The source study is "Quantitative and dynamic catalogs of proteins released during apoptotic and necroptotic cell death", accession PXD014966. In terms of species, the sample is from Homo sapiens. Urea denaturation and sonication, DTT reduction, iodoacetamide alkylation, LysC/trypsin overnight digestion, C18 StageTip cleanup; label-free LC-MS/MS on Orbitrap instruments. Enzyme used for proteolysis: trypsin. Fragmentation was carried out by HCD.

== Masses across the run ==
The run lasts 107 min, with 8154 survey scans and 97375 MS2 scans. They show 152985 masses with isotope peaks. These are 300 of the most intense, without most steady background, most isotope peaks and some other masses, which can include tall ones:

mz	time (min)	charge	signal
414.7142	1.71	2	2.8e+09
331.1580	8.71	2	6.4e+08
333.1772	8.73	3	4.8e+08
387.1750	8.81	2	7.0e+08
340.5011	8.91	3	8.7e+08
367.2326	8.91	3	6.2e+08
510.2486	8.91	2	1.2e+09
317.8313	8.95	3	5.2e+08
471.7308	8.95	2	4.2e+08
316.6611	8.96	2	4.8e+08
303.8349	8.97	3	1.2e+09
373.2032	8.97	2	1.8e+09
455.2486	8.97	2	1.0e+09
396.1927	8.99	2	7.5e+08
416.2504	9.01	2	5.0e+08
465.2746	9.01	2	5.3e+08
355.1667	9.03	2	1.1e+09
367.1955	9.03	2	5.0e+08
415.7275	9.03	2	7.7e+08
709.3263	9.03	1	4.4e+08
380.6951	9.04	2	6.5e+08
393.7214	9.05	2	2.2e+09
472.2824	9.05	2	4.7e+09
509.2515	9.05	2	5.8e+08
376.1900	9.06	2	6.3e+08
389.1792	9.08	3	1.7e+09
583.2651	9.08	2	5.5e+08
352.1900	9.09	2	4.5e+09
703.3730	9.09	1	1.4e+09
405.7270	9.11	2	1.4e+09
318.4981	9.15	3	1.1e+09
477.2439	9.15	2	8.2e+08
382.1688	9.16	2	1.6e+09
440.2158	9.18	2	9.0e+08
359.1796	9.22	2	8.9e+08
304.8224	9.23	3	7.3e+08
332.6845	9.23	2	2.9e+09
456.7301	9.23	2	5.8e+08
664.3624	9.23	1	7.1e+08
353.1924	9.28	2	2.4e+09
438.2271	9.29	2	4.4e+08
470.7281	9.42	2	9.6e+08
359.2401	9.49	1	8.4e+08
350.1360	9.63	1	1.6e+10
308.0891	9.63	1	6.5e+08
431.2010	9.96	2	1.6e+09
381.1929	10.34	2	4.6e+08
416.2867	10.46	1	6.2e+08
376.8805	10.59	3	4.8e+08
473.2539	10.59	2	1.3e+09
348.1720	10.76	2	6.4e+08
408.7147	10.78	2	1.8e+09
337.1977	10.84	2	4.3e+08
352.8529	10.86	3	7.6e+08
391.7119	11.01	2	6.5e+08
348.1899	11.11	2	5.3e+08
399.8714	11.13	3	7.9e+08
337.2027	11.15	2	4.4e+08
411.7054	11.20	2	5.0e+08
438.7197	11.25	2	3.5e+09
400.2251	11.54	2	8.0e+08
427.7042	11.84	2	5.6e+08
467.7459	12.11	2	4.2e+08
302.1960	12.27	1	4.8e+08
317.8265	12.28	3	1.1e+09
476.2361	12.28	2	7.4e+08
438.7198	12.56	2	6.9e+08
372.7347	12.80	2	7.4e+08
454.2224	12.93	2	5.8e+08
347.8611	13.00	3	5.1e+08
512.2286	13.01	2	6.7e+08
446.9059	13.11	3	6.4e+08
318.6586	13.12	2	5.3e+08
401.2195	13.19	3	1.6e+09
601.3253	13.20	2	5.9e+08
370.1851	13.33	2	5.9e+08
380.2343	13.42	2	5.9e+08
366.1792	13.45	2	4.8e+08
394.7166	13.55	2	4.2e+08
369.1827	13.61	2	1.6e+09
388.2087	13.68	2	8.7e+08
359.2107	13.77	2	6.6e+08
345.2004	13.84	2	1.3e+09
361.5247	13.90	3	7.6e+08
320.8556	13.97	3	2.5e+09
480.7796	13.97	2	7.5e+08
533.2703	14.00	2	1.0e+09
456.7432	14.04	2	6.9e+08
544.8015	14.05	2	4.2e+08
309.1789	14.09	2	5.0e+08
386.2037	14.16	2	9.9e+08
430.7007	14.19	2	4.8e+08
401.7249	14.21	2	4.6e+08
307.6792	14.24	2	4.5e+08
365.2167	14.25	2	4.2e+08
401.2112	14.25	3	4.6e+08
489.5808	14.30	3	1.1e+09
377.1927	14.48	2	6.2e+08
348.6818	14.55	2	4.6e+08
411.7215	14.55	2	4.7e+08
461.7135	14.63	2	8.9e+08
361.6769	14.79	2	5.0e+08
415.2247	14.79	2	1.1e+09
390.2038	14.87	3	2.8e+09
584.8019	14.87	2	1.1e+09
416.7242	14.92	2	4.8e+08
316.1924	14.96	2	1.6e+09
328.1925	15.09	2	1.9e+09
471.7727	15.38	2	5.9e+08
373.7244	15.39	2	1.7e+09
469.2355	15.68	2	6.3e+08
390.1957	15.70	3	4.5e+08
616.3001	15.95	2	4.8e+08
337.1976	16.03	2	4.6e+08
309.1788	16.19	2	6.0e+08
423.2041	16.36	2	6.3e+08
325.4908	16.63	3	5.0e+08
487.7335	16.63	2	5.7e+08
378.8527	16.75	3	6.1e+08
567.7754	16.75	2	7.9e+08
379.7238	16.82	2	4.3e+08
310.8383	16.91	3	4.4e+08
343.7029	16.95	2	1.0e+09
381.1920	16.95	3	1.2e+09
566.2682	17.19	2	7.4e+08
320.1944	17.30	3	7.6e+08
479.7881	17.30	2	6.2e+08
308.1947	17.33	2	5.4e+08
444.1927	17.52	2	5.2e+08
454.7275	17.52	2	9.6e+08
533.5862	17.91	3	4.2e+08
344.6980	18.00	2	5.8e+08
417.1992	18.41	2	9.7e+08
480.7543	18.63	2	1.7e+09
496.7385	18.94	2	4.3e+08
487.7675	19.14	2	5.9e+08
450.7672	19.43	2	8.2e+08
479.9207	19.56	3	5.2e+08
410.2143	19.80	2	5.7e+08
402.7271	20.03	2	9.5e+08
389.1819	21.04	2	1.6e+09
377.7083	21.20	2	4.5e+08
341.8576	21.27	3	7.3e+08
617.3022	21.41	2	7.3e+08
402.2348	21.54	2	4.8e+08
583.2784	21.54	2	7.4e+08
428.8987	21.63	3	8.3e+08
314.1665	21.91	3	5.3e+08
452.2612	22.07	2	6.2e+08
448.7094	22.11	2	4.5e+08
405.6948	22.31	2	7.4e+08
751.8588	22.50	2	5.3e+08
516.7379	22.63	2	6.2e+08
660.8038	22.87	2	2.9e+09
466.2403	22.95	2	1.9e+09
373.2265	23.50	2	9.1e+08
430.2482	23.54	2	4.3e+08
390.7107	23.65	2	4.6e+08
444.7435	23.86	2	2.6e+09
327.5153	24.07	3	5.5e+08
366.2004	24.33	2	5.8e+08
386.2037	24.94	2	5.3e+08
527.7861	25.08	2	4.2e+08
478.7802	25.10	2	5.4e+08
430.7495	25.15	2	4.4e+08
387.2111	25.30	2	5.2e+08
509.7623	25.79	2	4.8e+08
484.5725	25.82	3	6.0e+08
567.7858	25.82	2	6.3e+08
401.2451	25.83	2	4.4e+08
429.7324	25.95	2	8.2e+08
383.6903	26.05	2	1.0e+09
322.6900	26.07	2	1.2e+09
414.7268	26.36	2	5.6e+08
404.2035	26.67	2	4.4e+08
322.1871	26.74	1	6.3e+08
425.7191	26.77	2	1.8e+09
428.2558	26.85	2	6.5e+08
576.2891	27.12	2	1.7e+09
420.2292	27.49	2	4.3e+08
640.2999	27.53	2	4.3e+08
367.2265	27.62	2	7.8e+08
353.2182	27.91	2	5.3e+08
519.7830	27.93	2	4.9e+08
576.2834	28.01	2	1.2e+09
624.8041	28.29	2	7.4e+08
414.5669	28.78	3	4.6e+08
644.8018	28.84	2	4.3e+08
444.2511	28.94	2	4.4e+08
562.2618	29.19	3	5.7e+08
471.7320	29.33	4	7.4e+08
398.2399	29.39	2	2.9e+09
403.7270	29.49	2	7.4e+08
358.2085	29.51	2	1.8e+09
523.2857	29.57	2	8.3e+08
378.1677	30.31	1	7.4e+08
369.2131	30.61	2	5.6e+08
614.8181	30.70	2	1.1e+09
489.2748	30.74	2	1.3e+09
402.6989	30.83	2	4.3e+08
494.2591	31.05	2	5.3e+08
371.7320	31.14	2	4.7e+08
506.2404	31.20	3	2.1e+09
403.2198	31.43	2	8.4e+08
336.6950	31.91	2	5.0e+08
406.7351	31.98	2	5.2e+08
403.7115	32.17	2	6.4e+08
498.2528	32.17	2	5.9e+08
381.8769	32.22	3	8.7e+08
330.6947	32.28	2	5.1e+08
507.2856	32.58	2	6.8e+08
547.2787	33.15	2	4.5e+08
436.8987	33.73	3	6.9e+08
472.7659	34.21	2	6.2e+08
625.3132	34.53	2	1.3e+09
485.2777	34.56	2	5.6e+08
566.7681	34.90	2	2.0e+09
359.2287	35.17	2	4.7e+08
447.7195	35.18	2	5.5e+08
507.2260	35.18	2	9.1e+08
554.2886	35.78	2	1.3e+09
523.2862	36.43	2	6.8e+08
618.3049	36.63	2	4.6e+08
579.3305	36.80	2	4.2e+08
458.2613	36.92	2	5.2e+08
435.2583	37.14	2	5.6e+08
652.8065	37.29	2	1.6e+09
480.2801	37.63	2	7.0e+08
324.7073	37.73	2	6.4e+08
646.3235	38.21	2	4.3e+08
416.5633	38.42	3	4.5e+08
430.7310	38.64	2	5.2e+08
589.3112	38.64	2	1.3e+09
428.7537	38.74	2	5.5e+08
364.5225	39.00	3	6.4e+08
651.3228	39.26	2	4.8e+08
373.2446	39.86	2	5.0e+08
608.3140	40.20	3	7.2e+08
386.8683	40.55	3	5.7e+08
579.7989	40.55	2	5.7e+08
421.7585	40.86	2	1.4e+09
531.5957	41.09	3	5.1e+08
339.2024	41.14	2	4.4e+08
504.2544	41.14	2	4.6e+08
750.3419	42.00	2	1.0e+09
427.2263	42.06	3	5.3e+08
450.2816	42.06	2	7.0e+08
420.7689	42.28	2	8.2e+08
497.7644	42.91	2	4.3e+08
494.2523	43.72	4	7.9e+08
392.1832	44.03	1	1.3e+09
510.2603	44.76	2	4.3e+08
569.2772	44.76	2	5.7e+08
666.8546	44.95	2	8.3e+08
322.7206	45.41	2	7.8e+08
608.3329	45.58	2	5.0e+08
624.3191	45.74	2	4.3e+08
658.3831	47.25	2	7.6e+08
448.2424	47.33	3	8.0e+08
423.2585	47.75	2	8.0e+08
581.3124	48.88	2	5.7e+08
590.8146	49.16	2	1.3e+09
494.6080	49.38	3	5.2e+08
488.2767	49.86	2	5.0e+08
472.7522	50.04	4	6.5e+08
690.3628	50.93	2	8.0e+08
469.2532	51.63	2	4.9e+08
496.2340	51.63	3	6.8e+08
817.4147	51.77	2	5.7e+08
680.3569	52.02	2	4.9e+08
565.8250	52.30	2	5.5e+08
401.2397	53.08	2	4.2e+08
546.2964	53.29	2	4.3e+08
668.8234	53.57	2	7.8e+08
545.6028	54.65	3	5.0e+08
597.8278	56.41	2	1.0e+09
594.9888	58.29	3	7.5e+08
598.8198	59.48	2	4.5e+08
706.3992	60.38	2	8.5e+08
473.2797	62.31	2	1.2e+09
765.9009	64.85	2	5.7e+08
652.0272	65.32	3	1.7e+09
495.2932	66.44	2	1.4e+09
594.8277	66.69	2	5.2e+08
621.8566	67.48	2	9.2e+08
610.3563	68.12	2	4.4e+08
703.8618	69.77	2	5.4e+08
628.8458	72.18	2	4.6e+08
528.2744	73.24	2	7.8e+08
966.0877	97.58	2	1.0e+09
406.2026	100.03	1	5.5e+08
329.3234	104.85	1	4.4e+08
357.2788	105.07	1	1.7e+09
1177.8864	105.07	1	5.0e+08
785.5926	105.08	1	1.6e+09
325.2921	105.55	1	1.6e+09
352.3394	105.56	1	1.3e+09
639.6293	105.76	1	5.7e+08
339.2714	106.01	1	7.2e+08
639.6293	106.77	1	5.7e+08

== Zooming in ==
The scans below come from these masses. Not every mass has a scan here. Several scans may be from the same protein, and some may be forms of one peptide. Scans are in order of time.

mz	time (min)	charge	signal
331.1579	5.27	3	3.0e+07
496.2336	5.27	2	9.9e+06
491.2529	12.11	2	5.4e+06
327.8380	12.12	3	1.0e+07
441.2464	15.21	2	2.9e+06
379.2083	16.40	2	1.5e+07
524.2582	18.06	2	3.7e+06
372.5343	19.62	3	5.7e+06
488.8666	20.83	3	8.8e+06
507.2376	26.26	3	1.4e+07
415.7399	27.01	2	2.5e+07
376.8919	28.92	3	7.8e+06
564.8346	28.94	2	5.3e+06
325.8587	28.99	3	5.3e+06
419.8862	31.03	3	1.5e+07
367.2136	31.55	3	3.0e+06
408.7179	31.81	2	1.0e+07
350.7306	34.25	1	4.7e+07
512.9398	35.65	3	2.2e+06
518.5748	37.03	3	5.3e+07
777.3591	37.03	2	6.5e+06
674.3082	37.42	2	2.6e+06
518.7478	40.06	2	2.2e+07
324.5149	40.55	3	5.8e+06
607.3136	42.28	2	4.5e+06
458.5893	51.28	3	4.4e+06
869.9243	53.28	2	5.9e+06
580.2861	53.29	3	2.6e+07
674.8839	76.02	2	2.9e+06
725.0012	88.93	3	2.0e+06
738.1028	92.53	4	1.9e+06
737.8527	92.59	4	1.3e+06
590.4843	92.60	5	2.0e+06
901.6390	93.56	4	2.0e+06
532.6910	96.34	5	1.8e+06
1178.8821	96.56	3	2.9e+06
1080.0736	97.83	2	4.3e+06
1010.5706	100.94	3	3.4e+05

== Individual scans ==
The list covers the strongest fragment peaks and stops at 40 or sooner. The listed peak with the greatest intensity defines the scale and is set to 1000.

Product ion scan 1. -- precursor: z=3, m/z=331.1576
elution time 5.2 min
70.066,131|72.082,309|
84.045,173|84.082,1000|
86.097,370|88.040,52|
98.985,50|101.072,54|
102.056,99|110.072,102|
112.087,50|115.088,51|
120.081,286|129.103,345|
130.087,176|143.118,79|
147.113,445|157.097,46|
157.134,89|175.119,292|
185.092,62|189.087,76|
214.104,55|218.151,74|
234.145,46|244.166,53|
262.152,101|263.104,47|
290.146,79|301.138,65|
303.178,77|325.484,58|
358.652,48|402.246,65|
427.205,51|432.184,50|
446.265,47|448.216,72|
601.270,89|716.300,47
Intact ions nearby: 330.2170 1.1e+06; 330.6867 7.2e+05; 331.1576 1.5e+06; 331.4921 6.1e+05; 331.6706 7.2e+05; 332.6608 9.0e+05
Assigned peaks:
K-NH3 immonium	84.08
D immonium	88.04
H immonium	110.07
R-NH3 immonium	112.09
F immonium	120.08
y1	175.12
y3++	214.10
y2	290.15
y5++	301.14
precursor-NH3+++	325.48
y6++	358.65
y3	427.21
y7++	432.18
y5	601.27
y6	716.30
Rank 1: KFDSSHDR
How sure: very strong

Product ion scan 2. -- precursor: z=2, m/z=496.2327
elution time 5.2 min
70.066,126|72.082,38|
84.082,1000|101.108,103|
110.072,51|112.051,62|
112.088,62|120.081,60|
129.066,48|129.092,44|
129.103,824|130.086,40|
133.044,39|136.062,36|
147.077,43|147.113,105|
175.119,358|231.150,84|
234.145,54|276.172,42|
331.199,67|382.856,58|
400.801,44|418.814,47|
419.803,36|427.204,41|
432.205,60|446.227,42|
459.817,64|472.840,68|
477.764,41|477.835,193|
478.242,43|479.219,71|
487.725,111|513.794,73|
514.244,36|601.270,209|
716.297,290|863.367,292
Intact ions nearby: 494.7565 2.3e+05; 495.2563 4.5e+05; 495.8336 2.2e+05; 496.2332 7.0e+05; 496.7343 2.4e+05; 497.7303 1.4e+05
Same neutral mass as scan 1, at another charge and at about the same time. Shared peaks include scan 1's y1, y3, y5 and y6.
Assigned peaks:
K-NH3 immonium	84.08
a1	101.11
H immonium	110.07
R-NH3 immonium	112.09
F immonium	120.08
y1	175.12
b2	276.17
y3	427.20
precursor-NH3++	487.73
y4	514.24
y5	601.27
y6	716.30
y7	863.37
Rank 1: KFDSSHDR
How sure: very strong

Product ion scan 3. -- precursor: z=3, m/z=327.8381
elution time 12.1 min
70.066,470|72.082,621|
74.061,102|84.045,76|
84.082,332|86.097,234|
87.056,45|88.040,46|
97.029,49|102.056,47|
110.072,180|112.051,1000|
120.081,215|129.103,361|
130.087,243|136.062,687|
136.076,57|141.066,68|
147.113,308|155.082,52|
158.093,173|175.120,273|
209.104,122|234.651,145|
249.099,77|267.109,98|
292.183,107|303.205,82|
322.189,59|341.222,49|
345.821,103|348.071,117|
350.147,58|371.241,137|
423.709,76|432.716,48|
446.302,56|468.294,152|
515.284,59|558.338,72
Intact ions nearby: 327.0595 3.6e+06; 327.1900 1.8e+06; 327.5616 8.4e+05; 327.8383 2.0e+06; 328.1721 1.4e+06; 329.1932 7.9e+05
Assigned peaks:
P immonium	70.07
V immonium	72.08
y1++	74.06
E-H2O immonium	84.05
K-NH3 immonium	84.08
D immonium	88.04
E immonium	102.06
H immonium	110.07
y1-H2O	129.10
y1-NH3	130.09
y1	147.11
y3	303.21
y8-H2O++	432.72
y5	515.28
Rank 1: VEHTPDGVK
How sure: strong

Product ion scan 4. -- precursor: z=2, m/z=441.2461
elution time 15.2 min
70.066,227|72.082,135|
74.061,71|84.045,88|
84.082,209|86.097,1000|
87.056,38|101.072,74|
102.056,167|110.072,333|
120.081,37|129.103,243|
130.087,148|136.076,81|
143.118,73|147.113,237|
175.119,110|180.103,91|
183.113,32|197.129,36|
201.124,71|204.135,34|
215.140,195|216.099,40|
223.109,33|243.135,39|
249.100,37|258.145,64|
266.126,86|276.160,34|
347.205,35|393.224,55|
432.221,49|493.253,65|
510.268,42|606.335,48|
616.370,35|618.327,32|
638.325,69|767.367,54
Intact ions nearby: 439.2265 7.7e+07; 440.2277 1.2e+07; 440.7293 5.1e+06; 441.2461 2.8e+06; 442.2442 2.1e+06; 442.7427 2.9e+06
Assigned peaks:
E-H2O immonium	84.05
K-NH3 immonium	84.08
L/I immonium	86.10
N immonium	87.06
Q immonium	101.07
E immonium	102.06
H immonium	110.07
y1-H2O	129.10
y1-NH3	130.09
y1	147.11
internal IE-CO	215.14
internal IE	243.14
b2-NH3	249.10
y2-H2O	258.15
b2	266.13
y2	276.16
b4	493.25
b5	606.34
y5	616.37
Rank 1: HQINIEK
How sure: very strong

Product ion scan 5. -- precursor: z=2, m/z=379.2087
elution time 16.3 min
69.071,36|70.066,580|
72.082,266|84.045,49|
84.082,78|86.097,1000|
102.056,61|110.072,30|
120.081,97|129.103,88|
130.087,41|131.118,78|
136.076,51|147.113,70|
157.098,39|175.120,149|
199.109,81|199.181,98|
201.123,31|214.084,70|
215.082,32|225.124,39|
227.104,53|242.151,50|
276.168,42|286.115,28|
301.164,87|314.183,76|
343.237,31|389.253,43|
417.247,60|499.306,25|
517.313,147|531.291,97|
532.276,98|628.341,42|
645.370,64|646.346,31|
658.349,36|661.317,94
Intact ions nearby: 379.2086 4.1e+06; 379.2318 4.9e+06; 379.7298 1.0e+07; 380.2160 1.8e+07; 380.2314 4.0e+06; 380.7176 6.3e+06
Assigned peaks:
P immonium	70.07
V immonium	72.08
E-H2O immonium	84.05
K-NH3 immonium	84.08
E immonium	102.06
a2	129.10
y1-NH3	130.09
y1	147.11
b2	157.10
y5++	301.16
y6	658.35
Rank 1: VGEPEVK
How sure: moderate

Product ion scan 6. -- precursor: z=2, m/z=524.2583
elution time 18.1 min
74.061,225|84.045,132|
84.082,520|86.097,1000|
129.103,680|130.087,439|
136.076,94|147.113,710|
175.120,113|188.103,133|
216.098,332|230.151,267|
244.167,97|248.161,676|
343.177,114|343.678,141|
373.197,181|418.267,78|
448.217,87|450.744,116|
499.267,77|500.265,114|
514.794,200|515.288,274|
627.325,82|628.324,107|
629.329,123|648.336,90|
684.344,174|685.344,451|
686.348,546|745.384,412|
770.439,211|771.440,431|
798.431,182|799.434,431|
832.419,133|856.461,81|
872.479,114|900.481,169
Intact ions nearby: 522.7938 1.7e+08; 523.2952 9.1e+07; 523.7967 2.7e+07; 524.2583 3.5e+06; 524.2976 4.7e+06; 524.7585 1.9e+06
Assigned peaks:
T immonium	74.06
E-H2O immonium	84.05
L/I immonium	86.10
y1	175.12
a2	188.10
b2	216.10
y7++	373.20
y4	448.22
y6	648.34
y7	745.38
y8	832.42
Rank 1: NTSPSLGESR
How sure: very strong

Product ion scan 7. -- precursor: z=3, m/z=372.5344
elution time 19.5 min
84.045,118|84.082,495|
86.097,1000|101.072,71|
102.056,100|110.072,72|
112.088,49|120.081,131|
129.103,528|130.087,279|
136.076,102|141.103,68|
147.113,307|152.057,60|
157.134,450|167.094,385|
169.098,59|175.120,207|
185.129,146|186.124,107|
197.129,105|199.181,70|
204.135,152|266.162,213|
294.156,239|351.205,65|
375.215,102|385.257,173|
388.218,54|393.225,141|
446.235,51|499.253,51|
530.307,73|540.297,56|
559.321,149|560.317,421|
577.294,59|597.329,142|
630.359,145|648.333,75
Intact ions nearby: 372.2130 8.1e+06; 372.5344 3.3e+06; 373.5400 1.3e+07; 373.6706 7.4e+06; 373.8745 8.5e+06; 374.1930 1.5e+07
Assigned peaks:
K-NH3 immonium	84.08
L/I immonium	86.10
R-NH3 immonium	112.09
b2-H2O	169.10
y1	175.12
y3	385.26
y5	597.33
Rank 1: VSM(+15.99)GKPDPLR
How sure: strong

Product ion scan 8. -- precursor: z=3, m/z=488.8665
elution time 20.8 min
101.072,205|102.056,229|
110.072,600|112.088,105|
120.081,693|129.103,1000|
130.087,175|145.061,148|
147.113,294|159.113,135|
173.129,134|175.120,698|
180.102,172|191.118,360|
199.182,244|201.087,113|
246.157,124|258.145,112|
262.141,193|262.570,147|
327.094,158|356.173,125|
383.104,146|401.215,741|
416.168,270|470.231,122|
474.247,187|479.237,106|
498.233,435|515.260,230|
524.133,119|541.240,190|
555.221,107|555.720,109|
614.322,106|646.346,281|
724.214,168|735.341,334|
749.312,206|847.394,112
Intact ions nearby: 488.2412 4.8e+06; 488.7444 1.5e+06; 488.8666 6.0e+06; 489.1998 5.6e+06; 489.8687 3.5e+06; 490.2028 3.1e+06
Assigned peaks:
Q immonium	101.07
E immonium	102.06
H immonium	110.07
R-NH3 immonium	112.09
F immonium	120.08
y1	175.12
a2	191.12
b3	356.17
y3	401.22
y10+++	416.17
y4-NH3	498.23
y4	515.26
y5	614.32
Rank 1: AFHNEAQVNPER plus an iron(III) ion in place of three protons (+52.911 Da), site not determined
How sure: weak

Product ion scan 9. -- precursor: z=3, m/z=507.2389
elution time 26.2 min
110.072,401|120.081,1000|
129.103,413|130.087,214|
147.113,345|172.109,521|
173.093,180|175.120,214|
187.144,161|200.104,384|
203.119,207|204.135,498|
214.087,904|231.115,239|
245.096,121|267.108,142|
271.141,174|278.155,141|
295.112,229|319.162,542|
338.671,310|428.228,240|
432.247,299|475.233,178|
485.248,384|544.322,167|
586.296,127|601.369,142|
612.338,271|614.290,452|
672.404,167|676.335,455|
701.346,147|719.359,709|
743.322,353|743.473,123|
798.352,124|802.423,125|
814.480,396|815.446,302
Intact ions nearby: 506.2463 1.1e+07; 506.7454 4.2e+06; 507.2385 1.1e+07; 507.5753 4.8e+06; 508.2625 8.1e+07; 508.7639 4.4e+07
Assigned peaks:
y1-H2O	129.10
y1-NH3	130.09
y1	147.11
y3	319.16
y6++	338.67
b4	428.23
y4	432.25
b5	485.25
a6	586.30
y6-CH4SO	612.34
b6	614.29
y6	676.34
Rank 1: RVGN(+0.98)GEETPM(+15.99)IGDK
How sure: strong

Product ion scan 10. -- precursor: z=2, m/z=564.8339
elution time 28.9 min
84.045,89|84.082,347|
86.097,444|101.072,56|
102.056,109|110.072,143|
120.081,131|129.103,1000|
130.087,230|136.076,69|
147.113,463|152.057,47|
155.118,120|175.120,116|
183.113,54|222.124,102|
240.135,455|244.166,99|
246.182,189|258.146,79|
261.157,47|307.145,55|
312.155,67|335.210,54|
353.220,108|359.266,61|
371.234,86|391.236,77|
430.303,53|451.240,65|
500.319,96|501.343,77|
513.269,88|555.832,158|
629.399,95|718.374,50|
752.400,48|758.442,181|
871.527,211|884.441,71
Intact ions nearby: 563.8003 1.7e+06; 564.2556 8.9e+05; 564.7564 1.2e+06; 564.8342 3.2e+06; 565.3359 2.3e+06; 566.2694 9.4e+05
Assigned peaks:
E-H2O immonium	84.05
K-NH3 immonium	84.08
L/I immonium	86.10
Q immonium	101.07
a1	102.06
y1-H2O	129.10
y1-NH3	130.09
y1	147.11
b2-H2O	240.14
y2	246.18
b2	258.15
b3-H2O	353.22
y3	359.27
b3	371.23
y4	430.30
y9++	500.32
y5	501.34
precursor-H2O++	555.83
y6	629.40
b7-H2O	752.40
y7	758.44
y8	871.53
Rank 1: EKLEQAAIVK
How sure: very strong

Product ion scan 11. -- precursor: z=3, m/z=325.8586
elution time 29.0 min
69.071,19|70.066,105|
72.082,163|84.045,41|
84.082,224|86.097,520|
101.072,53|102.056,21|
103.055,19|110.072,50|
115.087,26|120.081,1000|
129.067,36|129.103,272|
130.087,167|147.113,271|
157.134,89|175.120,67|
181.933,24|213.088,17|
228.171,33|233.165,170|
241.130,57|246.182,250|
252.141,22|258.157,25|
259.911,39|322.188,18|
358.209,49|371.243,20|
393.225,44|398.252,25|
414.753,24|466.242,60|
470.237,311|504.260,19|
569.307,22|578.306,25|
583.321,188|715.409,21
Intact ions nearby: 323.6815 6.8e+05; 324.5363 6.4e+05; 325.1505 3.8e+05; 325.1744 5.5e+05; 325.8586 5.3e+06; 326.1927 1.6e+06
Assigned peaks:
P immonium	70.07
V immonium	72.08
K-NH3 immonium	84.08
L/I immonium	86.10
F immonium	120.08
y1-H2O	129.10
y1-NH3	130.09
y1	147.11
internal PD	213.09
y2-H2O	228.17
a2	233.17
y2	246.18
internal TR	258.16
y6++	358.21
internal ITR	371.24
y7++	414.75
internal TRPD	470.24
y6	715.41
Rank 1: FITRPDVK
How sure: moderate

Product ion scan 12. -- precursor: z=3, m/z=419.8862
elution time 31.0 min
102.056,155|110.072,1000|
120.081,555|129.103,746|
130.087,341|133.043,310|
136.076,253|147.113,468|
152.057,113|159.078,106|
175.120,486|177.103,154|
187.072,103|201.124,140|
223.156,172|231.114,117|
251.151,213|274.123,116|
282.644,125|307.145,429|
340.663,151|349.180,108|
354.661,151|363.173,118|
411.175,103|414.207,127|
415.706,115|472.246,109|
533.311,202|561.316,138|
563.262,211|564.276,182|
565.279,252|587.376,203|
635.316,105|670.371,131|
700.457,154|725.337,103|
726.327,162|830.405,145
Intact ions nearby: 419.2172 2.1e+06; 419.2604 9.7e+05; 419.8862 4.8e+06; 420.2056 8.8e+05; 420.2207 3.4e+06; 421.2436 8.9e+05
Assigned peaks:
E immonium	102.06
H immonium	110.07
y1-H2O	129.10
y1-NH3	130.09
C(cam) immonium	133.04
y1	147.11
internal GE-CO	159.08
internal GE	187.07
internal HL-CO	223.16
internal HL	251.15
internal IC(+57.02)	274.12
y2	307.15
b6-NH3++	354.66
b6++	363.17
precursor-NH3+++	414.21
y6++	415.71
y7++	472.25
y4	533.31
y9++	565.28
y5	670.37
b6	725.34
y6	830.41
Rank 1: KGEIC(+57.02)HLLC(+57.02)K
How sure: very strong

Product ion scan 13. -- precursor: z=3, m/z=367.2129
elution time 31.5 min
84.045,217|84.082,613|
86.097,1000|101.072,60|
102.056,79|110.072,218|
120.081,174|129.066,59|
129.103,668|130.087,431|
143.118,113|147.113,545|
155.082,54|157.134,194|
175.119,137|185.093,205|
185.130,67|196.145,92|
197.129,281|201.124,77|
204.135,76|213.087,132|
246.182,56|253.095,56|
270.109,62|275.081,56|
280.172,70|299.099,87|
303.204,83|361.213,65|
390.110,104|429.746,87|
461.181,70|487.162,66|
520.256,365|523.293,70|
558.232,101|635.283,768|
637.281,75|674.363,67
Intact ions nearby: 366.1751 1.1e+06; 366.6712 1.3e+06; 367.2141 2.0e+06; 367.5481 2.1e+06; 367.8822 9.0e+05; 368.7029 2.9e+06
Assigned peaks:
Q-NH3 immonium	84.05
K-NH3 immonium	84.08
L/I immonium	86.10
a1	101.07
H immonium	110.07
F immonium	120.08
y1-H2O	129.10
y1-NH3	130.09
y1	147.11
y4++	280.17
precursor-H2O+++	361.21
y7++	429.75
b5-H2O	523.29
y5	674.36
Rank 1: QLALDHFKK
How sure: very strong

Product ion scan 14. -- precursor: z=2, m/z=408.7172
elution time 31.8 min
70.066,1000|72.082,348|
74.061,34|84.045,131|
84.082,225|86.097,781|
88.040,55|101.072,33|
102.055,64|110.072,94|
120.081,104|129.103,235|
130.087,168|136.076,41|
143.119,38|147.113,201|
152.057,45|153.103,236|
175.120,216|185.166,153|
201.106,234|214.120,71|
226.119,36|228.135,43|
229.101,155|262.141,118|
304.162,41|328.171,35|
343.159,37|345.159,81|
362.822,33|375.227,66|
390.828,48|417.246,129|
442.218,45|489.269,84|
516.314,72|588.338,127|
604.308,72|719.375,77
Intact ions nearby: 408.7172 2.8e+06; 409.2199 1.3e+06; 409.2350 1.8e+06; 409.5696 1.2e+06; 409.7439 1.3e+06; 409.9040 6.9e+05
Assigned peaks: nothing assigned
Rank 1: no reliable match

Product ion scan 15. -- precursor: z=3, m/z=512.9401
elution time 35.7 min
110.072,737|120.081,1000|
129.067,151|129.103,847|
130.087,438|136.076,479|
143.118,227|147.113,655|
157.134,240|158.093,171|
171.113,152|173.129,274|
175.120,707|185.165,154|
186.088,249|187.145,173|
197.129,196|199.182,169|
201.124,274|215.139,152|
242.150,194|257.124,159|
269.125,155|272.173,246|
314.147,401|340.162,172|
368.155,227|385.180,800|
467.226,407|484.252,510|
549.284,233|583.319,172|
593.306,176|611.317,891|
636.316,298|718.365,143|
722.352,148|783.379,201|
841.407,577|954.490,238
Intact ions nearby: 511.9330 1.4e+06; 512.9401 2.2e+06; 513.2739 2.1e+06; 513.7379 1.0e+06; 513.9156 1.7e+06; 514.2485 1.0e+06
Assigned peaks:
H immonium	110.07
b1	129.07
y1-H2O	129.10
y1-NH3	130.09
internal AV-CO	143.12
y1	147.11
a2	158.09
internal AV	171.11
b2	186.09
internal IT-CO	187.15
internal IT-H2O	197.13
internal IT	215.14
internal AAV	242.15
internal GGAA	257.12
b4	314.15
internal EHT	368.16
b5	385.18
b6	484.25
b7	583.32
y5-H2O	593.31
y5	611.32
y6-H2O	722.35
y7	841.41
y8	954.49
Rank 1: (+57.02)-AGGAAVVITEPEHTK
How sure: moderate

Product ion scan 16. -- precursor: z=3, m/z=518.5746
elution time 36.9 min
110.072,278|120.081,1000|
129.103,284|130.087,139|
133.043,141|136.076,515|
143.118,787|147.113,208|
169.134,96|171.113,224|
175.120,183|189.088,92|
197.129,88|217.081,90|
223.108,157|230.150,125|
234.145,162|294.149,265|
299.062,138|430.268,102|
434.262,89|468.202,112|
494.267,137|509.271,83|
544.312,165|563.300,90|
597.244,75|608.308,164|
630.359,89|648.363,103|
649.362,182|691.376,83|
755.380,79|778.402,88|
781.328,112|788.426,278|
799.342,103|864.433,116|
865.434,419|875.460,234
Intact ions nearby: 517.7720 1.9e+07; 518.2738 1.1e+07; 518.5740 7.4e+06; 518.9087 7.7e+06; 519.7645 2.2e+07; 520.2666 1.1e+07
Assigned peaks:
H immonium	110.07
F immonium	120.08
y1-H2O	129.10
y1-NH3	130.09
a1	133.04
y1	147.11
y2-CH4SO	230.15
y2	294.15
y4-CH4SO	430.27
b4	468.20
y4	494.27
y5-CH4SO	544.31
b5	597.24
y5	608.31
y6-CH4SO	691.38
y6	755.38
b7-H2O	781.33
b7	799.34
Rank 1: C(+57.02)GIHETTFNSIM(+15.99)K
How sure: very strong

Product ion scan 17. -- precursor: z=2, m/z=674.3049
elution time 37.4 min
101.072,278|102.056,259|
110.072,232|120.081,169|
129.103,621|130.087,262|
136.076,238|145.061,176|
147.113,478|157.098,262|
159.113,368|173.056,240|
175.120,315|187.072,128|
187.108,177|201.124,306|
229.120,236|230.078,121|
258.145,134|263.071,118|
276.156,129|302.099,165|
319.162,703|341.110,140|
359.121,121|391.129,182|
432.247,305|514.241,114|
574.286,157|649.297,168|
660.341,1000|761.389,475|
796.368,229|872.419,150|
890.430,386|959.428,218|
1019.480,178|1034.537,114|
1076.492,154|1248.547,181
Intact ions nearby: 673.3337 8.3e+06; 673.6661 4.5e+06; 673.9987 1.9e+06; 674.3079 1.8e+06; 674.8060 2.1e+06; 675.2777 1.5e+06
Relative to scan 9, the neutral mass is about 172.10 Da lighter. Recurring here: that scan's y1, y3 and y4.
Assigned peaks:
E immonium	102.06
a2	129.10
y1-NH3	130.09
internal GN(+0.98)-CO	145.06
y1	147.11
b2	157.10
internal GN(+0.98)	173.06
internal GE	187.07
internal GN(+0.98)G	230.08
internal N(+0.98)GE	302.10
y3	319.16
internal GN(+0.98)GE	359.12
y4	432.25
y6	660.34
y7	761.39
y8-H2O	872.42
y8	890.43
y9	1019.48
y10	1076.49
y12	1248.55
Rank 1: VGN(+0.98)GEETPMIGDK
How sure: strong

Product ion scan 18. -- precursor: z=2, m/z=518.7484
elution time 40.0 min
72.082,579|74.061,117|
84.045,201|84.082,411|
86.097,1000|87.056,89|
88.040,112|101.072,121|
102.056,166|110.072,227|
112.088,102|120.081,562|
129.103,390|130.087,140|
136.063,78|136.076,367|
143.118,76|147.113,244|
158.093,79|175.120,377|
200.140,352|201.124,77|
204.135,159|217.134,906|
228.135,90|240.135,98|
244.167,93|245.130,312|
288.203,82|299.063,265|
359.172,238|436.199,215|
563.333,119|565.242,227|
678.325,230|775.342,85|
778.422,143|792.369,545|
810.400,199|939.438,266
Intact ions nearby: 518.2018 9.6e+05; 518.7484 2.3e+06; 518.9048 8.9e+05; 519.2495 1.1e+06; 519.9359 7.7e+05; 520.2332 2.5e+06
Assigned peaks:
T immonium	74.06
E-H2O immonium	84.05
L/I immonium	86.10
N immonium	87.06
E immonium	102.06
R-NH3 immonium	112.09
F immonium	120.08
y1-NH3	158.09
y1	175.12
internal NL-CO	200.14
a2	217.13
internal NL	228.14
b2	245.13
b3	359.17
y3	436.20
y4	565.24
y5	678.33
y6-NH3	775.34
y6	792.37
y7	939.44
Rank 1: PFNLETC(+57.02)R
How sure: very strong

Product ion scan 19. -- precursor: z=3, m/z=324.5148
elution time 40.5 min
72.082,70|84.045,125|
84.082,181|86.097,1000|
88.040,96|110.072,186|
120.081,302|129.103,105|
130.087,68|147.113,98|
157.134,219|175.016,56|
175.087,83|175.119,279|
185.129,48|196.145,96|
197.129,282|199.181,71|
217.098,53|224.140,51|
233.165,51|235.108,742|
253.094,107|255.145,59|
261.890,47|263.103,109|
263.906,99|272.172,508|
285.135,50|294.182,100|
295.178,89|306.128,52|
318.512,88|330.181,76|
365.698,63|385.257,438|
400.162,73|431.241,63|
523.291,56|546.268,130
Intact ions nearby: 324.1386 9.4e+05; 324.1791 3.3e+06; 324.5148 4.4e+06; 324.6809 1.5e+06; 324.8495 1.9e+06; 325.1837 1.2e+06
Compared with scan 13, the neutral mass is about 128.09 Da lighter. Shared peaks include scan 13's y1. Moved by the same mass, divided by the ion's charge: scan 13's y5 to 546.27 (y4 here), y7++ to 365.70 (y6++ here).
Assigned peaks:
Q-NH3 immonium	84.05
K-NH3 immonium	84.08
L/I immonium	86.10
D immonium	88.04
H immonium	110.07
F immonium	120.08
y1-H2O	129.10
y1-NH3	130.09
y1	147.11
b2-H2O	224.14
y2	294.18
b3-H2O	295.18
precursor-H2O+++	318.51
y5++	330.18
y6++	365.70
internal DHF	400.16
y3	431.24
b5-H2O	523.29
y4	546.27
Rank 1: QLALDHFK
How sure: very strong

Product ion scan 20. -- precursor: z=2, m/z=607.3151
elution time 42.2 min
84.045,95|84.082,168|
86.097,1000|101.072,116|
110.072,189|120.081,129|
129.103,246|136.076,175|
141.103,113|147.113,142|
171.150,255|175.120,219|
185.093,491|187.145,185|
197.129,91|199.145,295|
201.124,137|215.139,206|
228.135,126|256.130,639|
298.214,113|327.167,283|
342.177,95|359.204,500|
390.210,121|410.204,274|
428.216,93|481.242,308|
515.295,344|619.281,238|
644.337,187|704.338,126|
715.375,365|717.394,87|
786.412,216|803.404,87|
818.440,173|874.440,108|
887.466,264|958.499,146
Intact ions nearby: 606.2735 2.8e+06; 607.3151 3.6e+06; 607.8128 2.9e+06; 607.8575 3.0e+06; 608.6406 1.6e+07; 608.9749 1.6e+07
Assigned peaks:
E-H2O immonium	84.05
y1	175.12
b2	185.09
internal VP	197.13
a3	228.14
b3	256.13
b4	327.17
y3-NH3	342.18
y3	359.20
b5-H2O	410.20
b5	428.22
b6-H2O	481.24
y5	515.30
y6	644.34
y7	715.38
y8	786.41
y9	887.47
y10	958.50
Rank 1: (+42.01)-AAAATAAEGVPSR
How sure: very strong

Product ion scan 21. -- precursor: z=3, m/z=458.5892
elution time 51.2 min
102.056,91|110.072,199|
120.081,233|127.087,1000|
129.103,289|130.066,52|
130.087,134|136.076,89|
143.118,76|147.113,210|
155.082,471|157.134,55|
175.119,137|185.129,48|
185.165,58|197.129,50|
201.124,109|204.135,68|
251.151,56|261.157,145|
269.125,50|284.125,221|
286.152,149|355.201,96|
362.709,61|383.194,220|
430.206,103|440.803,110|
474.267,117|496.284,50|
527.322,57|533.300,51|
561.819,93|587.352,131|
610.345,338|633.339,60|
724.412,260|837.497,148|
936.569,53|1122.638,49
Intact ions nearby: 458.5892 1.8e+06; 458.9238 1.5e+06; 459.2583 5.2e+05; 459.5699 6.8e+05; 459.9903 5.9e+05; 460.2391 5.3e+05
Assigned peaks:
E immonium	102.06
H immonium	110.07
a2	127.09
y1-H2O	129.10
y1-NH3	130.09
y1	147.11
b2	155.08
y2	204.14
internal IH	251.15
y3	261.16
internal PGE	284.13
y7++	362.71
internal PGEV	383.19
y5	474.27
y11++	561.82
y6	587.35
y12++	610.35
internal PGEVIH	633.34
y7	724.41
y8	837.50
y9	936.57
y11	1122.64
Rank 1: GPPGEVIHLNVGGK
How sure: very strong

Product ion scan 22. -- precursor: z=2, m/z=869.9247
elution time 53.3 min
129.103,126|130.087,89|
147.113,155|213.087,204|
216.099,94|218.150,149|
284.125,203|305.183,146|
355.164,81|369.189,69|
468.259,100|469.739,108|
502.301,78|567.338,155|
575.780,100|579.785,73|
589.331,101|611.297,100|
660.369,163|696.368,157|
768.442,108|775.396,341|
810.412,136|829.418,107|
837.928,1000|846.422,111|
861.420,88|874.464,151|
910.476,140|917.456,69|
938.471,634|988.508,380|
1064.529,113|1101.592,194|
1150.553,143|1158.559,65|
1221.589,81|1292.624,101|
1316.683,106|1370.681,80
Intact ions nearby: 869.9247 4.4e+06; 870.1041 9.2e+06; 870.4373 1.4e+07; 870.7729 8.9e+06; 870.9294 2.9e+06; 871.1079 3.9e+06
Assigned peaks:
y1-H2O	129.10
y1-NH3	130.09
y1	147.11
y2	218.15
y3	305.18
b10++	579.79
b7	768.44
precursor-CH4SO++	837.93
precursor-NH3++	861.42
b10	1158.56
b12-CH4SO	1370.68
Rank 1: RGEAQLLM(+15.99)NEFESAK
How sure: strong
Probably co-isolated: RPDVVENQPDAASQLNVDASGNLAK/3 at m/z 870.10, with b3 369.19, b4 468.26, y5 502.30, y6 589.33, y7 660.37, b6 696.37, y8 775.40, b7 810.41, y9 874.46, b8 938.47, y10 988.51, y11 1101.59, b10 1150.55, b11 1221.59, b12 1292.62, y13 1316.68

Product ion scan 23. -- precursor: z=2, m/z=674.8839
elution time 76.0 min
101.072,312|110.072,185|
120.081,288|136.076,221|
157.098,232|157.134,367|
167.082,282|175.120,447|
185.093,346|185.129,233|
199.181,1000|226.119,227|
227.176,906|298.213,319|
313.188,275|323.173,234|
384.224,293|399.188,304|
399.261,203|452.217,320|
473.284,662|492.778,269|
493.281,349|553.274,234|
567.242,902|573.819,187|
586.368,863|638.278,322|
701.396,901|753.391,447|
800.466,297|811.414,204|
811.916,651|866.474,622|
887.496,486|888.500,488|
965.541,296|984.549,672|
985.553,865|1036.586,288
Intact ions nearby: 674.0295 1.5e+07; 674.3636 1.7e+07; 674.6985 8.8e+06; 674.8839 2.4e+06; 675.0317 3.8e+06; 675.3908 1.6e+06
Assigned peaks:
Q immonium	101.07
Y immonium	136.08
a2	157.13
y1	175.12
b2	185.13
b3	313.19
b4	384.22
y5	553.27
y11-H2O++	573.82
y7	753.39
y8	866.47
y9	965.54
y10	1036.59
Rank 1: AIQAVLSLYASGR
How sure: very strong

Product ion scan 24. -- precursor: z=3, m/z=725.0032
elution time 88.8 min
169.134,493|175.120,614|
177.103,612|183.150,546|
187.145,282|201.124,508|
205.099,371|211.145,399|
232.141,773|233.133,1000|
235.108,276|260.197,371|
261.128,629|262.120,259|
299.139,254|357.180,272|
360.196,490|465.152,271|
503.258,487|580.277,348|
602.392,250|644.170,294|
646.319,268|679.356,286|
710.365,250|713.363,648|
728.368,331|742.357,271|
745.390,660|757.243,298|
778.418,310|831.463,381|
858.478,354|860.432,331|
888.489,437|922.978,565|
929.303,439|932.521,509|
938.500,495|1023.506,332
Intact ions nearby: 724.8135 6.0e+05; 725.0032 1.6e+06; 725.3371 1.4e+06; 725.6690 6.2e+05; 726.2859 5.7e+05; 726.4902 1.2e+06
Assigned peaks:
y3++	187.15
a2	233.13
y2	260.20
b2	261.13
b3	360.20
y6	602.39
y8	831.46
y9	932.52
Rank 1: M(+15.99)LVDDIGDVTITNDGATILK with an iron(III) ion in place of three protons (+52.911 Da); the site is not settled
How sure: weak

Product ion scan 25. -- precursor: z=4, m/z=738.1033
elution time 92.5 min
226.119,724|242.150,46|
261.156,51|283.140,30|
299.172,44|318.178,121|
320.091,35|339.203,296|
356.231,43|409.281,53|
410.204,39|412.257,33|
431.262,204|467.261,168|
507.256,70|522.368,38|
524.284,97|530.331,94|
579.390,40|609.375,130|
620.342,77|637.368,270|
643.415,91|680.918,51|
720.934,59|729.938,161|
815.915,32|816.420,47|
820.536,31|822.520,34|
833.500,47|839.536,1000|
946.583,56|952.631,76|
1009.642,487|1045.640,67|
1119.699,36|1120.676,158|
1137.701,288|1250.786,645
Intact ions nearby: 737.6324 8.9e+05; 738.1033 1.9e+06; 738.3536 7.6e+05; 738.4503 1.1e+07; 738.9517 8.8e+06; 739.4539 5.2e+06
Assigned peaks: nothing assigned
Rank 1: no confident match

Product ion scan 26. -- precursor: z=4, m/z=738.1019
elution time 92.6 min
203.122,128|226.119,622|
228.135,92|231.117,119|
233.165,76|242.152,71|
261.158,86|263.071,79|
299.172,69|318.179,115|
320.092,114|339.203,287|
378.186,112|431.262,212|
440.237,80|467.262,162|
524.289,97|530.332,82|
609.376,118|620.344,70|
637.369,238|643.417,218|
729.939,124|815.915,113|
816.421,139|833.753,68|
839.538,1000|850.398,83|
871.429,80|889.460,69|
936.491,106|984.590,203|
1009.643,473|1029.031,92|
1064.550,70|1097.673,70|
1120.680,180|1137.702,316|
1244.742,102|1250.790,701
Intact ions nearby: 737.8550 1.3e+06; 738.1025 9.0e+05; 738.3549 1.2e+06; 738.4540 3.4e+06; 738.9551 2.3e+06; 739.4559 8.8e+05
Assigned peaks:
b2	263.07
b3	320.09
y3	440.24
y14++	815.92
y14++ M+1	816.42
y15-NH3++	871.43
y16++	936.49
y18++	1029.03
y19++	1064.55
Rank 1: DM(+15.99)GLQEMAGQLQAATHQGLHFIDQHR selected as M+1
How sure: strong

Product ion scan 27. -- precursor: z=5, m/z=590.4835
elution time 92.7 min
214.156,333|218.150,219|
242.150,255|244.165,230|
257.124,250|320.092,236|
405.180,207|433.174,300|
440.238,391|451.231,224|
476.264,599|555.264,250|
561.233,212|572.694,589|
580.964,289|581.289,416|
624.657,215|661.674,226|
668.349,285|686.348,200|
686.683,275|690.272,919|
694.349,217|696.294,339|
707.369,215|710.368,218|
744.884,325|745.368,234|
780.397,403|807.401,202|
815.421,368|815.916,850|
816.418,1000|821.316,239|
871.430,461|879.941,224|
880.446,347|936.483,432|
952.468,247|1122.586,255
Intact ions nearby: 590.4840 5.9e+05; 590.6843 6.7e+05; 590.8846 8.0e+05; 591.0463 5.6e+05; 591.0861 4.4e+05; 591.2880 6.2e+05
Assigned peaks:
internal LQ-CO	214.16
internal LQ	242.15
internal AGQ	257.12
b3	320.09
a4	405.18
b4	433.17
y3	440.24
y4	555.26
b5	561.23
y16+++	624.66
y5	668.35
y18+++	686.35
y18+++ M+1	686.68
b6	690.27
y11++	694.35
y12++	744.88
y13++	780.40
y14-NH3++	807.40
y6	815.42
y14++	815.92
y14++ M+1	816.42
b7	821.32
y15-NH3++	871.43
y15++	879.94
y15++ M+1	880.45
y16++	936.48
y7	952.47
y9	1122.59
Rank 1: DM(+15.99)GLQEMAGQLQAATHQGLHFIDQHR
How sure: very strong

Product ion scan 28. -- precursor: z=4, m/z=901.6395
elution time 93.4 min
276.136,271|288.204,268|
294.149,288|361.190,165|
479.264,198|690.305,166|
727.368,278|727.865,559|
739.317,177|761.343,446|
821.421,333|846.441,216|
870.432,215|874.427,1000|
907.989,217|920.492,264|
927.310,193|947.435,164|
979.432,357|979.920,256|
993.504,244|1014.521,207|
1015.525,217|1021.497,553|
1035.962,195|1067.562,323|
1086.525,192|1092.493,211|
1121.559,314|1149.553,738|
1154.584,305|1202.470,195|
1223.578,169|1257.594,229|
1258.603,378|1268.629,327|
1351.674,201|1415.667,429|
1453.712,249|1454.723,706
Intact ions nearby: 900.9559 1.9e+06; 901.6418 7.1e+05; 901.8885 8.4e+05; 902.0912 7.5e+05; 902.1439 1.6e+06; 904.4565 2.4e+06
Assigned peaks: nothing assigned
Rank 1: unidentified

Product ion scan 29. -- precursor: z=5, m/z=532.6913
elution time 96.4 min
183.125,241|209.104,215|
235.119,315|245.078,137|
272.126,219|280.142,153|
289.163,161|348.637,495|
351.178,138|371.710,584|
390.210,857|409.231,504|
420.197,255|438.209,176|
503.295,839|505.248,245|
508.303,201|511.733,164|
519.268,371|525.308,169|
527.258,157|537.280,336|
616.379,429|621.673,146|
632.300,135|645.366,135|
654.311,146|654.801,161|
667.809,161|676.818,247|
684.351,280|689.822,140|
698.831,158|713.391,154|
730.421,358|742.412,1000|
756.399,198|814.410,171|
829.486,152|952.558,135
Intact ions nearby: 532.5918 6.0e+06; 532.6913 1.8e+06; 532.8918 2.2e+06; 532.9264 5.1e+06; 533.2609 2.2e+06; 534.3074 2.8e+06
Assigned peaks:
b2	209.10
internal PH	235.12
b3	280.14
b4	351.18
y6++	371.71
b8-H2O++	390.21
y3	409.23
b5-H2O	420.20
b5	438.21
y4	508.30
b6-H2O	519.27
y9++	525.31
b6	537.28
y16+++	621.67
y5	645.37
b7	684.35
y6	742.41
y8	952.56
Rank 1: AHAASVFLTLLHFDSPPIPHVPHR
How sure: very strong

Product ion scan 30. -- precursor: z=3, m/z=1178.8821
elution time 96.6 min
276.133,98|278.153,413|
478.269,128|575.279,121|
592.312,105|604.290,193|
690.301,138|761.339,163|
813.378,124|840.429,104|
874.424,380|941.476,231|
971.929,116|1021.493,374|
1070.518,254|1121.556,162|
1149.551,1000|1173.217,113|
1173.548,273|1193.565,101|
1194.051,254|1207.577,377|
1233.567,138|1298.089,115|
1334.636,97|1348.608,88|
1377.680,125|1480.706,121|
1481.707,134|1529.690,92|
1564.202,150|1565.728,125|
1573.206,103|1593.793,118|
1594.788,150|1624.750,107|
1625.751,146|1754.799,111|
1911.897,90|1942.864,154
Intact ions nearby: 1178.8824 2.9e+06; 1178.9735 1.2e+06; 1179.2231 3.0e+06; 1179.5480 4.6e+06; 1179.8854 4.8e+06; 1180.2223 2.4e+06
Assigned peaks:
internal FQ	276.13
y2	278.15
y4	478.27
b9++	575.28
y5	592.31
y10++	604.29
b5	690.30
b6	761.34
y7	840.43
b7	874.42
y8	941.48
b8	1021.49
y9	1070.52
a9	1121.56
b9	1149.55
y10	1207.58
y12	1377.68
b12	1480.71
b12 M+1	1481.71
b27-NH3++	1564.20
b13	1593.79
b13 M+1	1594.79
y14	1624.75
y14 M+1	1625.75
Rank 1: FRC(+57.02)PEALFQPSFLGMESC(+57.02)GIHETTFNSIMK
How sure: very strong

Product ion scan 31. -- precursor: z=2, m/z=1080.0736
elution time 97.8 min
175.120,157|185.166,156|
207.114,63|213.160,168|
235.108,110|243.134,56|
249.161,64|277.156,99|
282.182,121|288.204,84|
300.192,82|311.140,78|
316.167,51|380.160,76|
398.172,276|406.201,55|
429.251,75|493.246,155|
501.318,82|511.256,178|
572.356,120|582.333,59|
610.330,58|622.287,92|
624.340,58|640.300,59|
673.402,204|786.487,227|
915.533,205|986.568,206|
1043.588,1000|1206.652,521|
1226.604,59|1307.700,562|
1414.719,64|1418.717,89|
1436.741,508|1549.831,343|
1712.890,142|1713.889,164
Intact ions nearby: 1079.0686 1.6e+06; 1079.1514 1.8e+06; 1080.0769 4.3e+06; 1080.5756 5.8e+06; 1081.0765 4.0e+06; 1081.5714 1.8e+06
Assigned peaks:
y1	175.12
a2	185.17
internal SF-CO	207.11
b2	213.16
internal SF	235.11
internal LE	243.13
internal YL-CO	249.16
internal YL	277.16
b3-H2O	282.18
y2	288.20
b3	300.19
internal FY	311.14
internal SFY-H2O	380.16
internal SFY	398.17
internal YLE	406.20
b4-H2O	429.25
y4	501.32
internal SFYL	511.26
y5	572.36
a5	582.33
b5	610.33
y6	673.40
y7	786.49
y8	915.53
y9	986.57
y10	1043.59
y11	1206.65
b11-H2O	1226.60
y12	1307.70
y13	1436.74
y14	1549.83
y15	1712.89
y15 M+1	1713.89
Rank 1: LVSFYLETYGAELTANVLR
How sure: very strong

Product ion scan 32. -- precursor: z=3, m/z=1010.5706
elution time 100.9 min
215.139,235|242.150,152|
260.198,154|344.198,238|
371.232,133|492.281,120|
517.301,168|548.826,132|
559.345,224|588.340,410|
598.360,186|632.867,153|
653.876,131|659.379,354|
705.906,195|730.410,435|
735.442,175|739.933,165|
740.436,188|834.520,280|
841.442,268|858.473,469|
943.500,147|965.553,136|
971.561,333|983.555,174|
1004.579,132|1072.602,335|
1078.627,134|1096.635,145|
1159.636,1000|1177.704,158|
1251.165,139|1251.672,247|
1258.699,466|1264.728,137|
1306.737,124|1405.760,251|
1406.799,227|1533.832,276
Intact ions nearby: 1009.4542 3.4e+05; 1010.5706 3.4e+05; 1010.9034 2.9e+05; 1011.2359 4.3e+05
Assigned peaks:
b2	215.14
internal IQ	242.15
y2	260.20
b3-H2O	344.20
y3-H2O	371.23
y4	517.30
y5	588.34
y6	659.38
y7	730.41
y8-NH3	841.44
y8	858.47
b10-H2O	965.55
y9	971.56
b10	983.56
precursor-H2O+++	1004.58
y10	1072.60
b11-H2O	1078.63
b11	1096.64
y11	1159.64
b12-H2O	1177.70
y12	1258.70
b13-H2O	1264.73
y13	1405.76
y14	1533.83
Rank 1: LTFPPATALALVSTIQFVSTLQAAAQELK
How sure: very strong

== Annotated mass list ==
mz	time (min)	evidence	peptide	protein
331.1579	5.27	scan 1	KFDSSHDR	FKBP5
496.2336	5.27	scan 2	KFDSSHDR	FKBP5
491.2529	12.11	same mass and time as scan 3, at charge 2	VEHTPDGVK	PYGB
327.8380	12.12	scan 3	VEHTPDGVK	PYGB
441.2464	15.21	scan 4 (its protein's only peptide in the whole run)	HQINIEK	STX17 (rests on one peptide)
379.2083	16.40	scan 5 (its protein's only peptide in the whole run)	VGEPEVK (uncertain)	ZNHIT6, if the peptide is right (rests on one peptide)
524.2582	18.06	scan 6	NTSPSLGESR	TREX1
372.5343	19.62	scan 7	VSM(+15.99)GKPDPLR	RNASEH2C
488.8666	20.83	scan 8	AFHNEAQVNPER and an iron(III) ion in place of three protons (+52.911 Da), position not fixed by the fragments (only a guess)	TCP1, if the peptide is right
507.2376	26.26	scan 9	RVGN(+0.98)GEETPM(+15.99)IGDK	FKBP5
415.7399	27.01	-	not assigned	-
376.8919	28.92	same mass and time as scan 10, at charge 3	EKLEQAAIVK	FKBP5
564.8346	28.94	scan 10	EKLEQAAIVK	FKBP5
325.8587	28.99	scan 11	FITRPDVK (uncertain)	TBCD, if the peptide is right
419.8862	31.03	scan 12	KGEIC(+57.02)HLLC(+57.02)K	FKBP5
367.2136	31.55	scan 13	QLALDHFKK	ATL3
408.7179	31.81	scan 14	not assigned	-
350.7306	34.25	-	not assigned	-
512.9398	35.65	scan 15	(+57.02)-AGGAAVVITEPEHTK (uncertain)	RCC2, if the peptide is right
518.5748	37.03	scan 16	C(+57.02)GIHETTFNSIM(+15.99)K	ACTG1 (or a close relative)
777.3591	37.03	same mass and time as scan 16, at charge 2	C(+57.02)GIHETTFNSIM(+15.99)K	ACTG1 (or a close relative)
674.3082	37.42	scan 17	VGN(+0.98)GEETPMIGDK	FKBP5
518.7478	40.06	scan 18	PFNLETC(+57.02)R	SRI
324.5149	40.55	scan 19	QLALDHFK	ATL3
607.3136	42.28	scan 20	(+42.01)-AAAATAAEGVPSR	SHKBP1
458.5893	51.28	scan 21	GPPGEVIHLNVGGK	SHKBP1
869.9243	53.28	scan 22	RGEAQLLM(+15.99)NEFESAK	FKBP5
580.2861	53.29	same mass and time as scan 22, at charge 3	RGEAQLLM(+15.99)NEFESAK	FKBP5
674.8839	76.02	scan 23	AIQAVLSLYASGR	ACTG1 (or a close relative)
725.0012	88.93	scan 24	M(+15.99)LVDDIGDVTITNDGATILK with an iron(III) ion in place of three protons (+52.911 Da); the site is not settled (only a guess)	TCP1, if the peptide is right
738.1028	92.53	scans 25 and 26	DM(+15.99)GLQEMAGQLQAATHQGLHFIDQHR selected as M+1	a variant or close relative of PYCARD
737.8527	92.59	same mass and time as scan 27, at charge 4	DM(+15.99)GLQEMAGQLQAATHQGLHFIDQHR	a variant or close relative of PYCARD
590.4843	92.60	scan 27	DM(+15.99)GLQEMAGQLQAATHQGLHFIDQHR	a variant or close relative of PYCARD
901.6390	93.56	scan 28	not assigned	-
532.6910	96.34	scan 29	AHAASVFLTLLHFDSPPIPHVPHR	TBCD
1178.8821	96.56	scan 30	FRC(+57.02)PEALFQPSFLGMESC(+57.02)GIHETTFNSIMK	ACTG1 (or a close relative)
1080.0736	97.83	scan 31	LVSFYLETYGAELTANVLR	PYCARD
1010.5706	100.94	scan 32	LTFPPATALALVSTIQFVSTLQAAAQELK	DPH1

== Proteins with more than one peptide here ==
- Scans 1, 2, 9, 10, 12, 17 and 22: 6 peptides of Peptidyl-prolyl cis-trans isomerase FKBP5 (FKBP5, Q13451). These scans cover residues 39-52, 66-73, 99-108, 263-272 and 357-371 of its 457 residues.
- Scans 13 and 19: 2 peptides of Atlastin-3 (ATL3, Q6DD88). These scans cover residues 392-400 of its 541 residues.
- Scans 16, 23 and 30: 3 peptides of Actin, cytoplasmic 2 (ACTG1, P63261). These scans cover residues 135-147 and 255-284 of its 375 residues. Each could also come from a close relative.
- Scans 20 and 21: 2 peptides of SH3KBP1-binding protein 1 (SHKBP1, Q8TBC3). These scans cover residues 2-28 of its 707 residues.
- Scans 26, 27 and 31: 2 peptides of Apoptosis-associated speck-like protein containing a CARD (PYCARD, Q9ULZ3) or of its close relatives.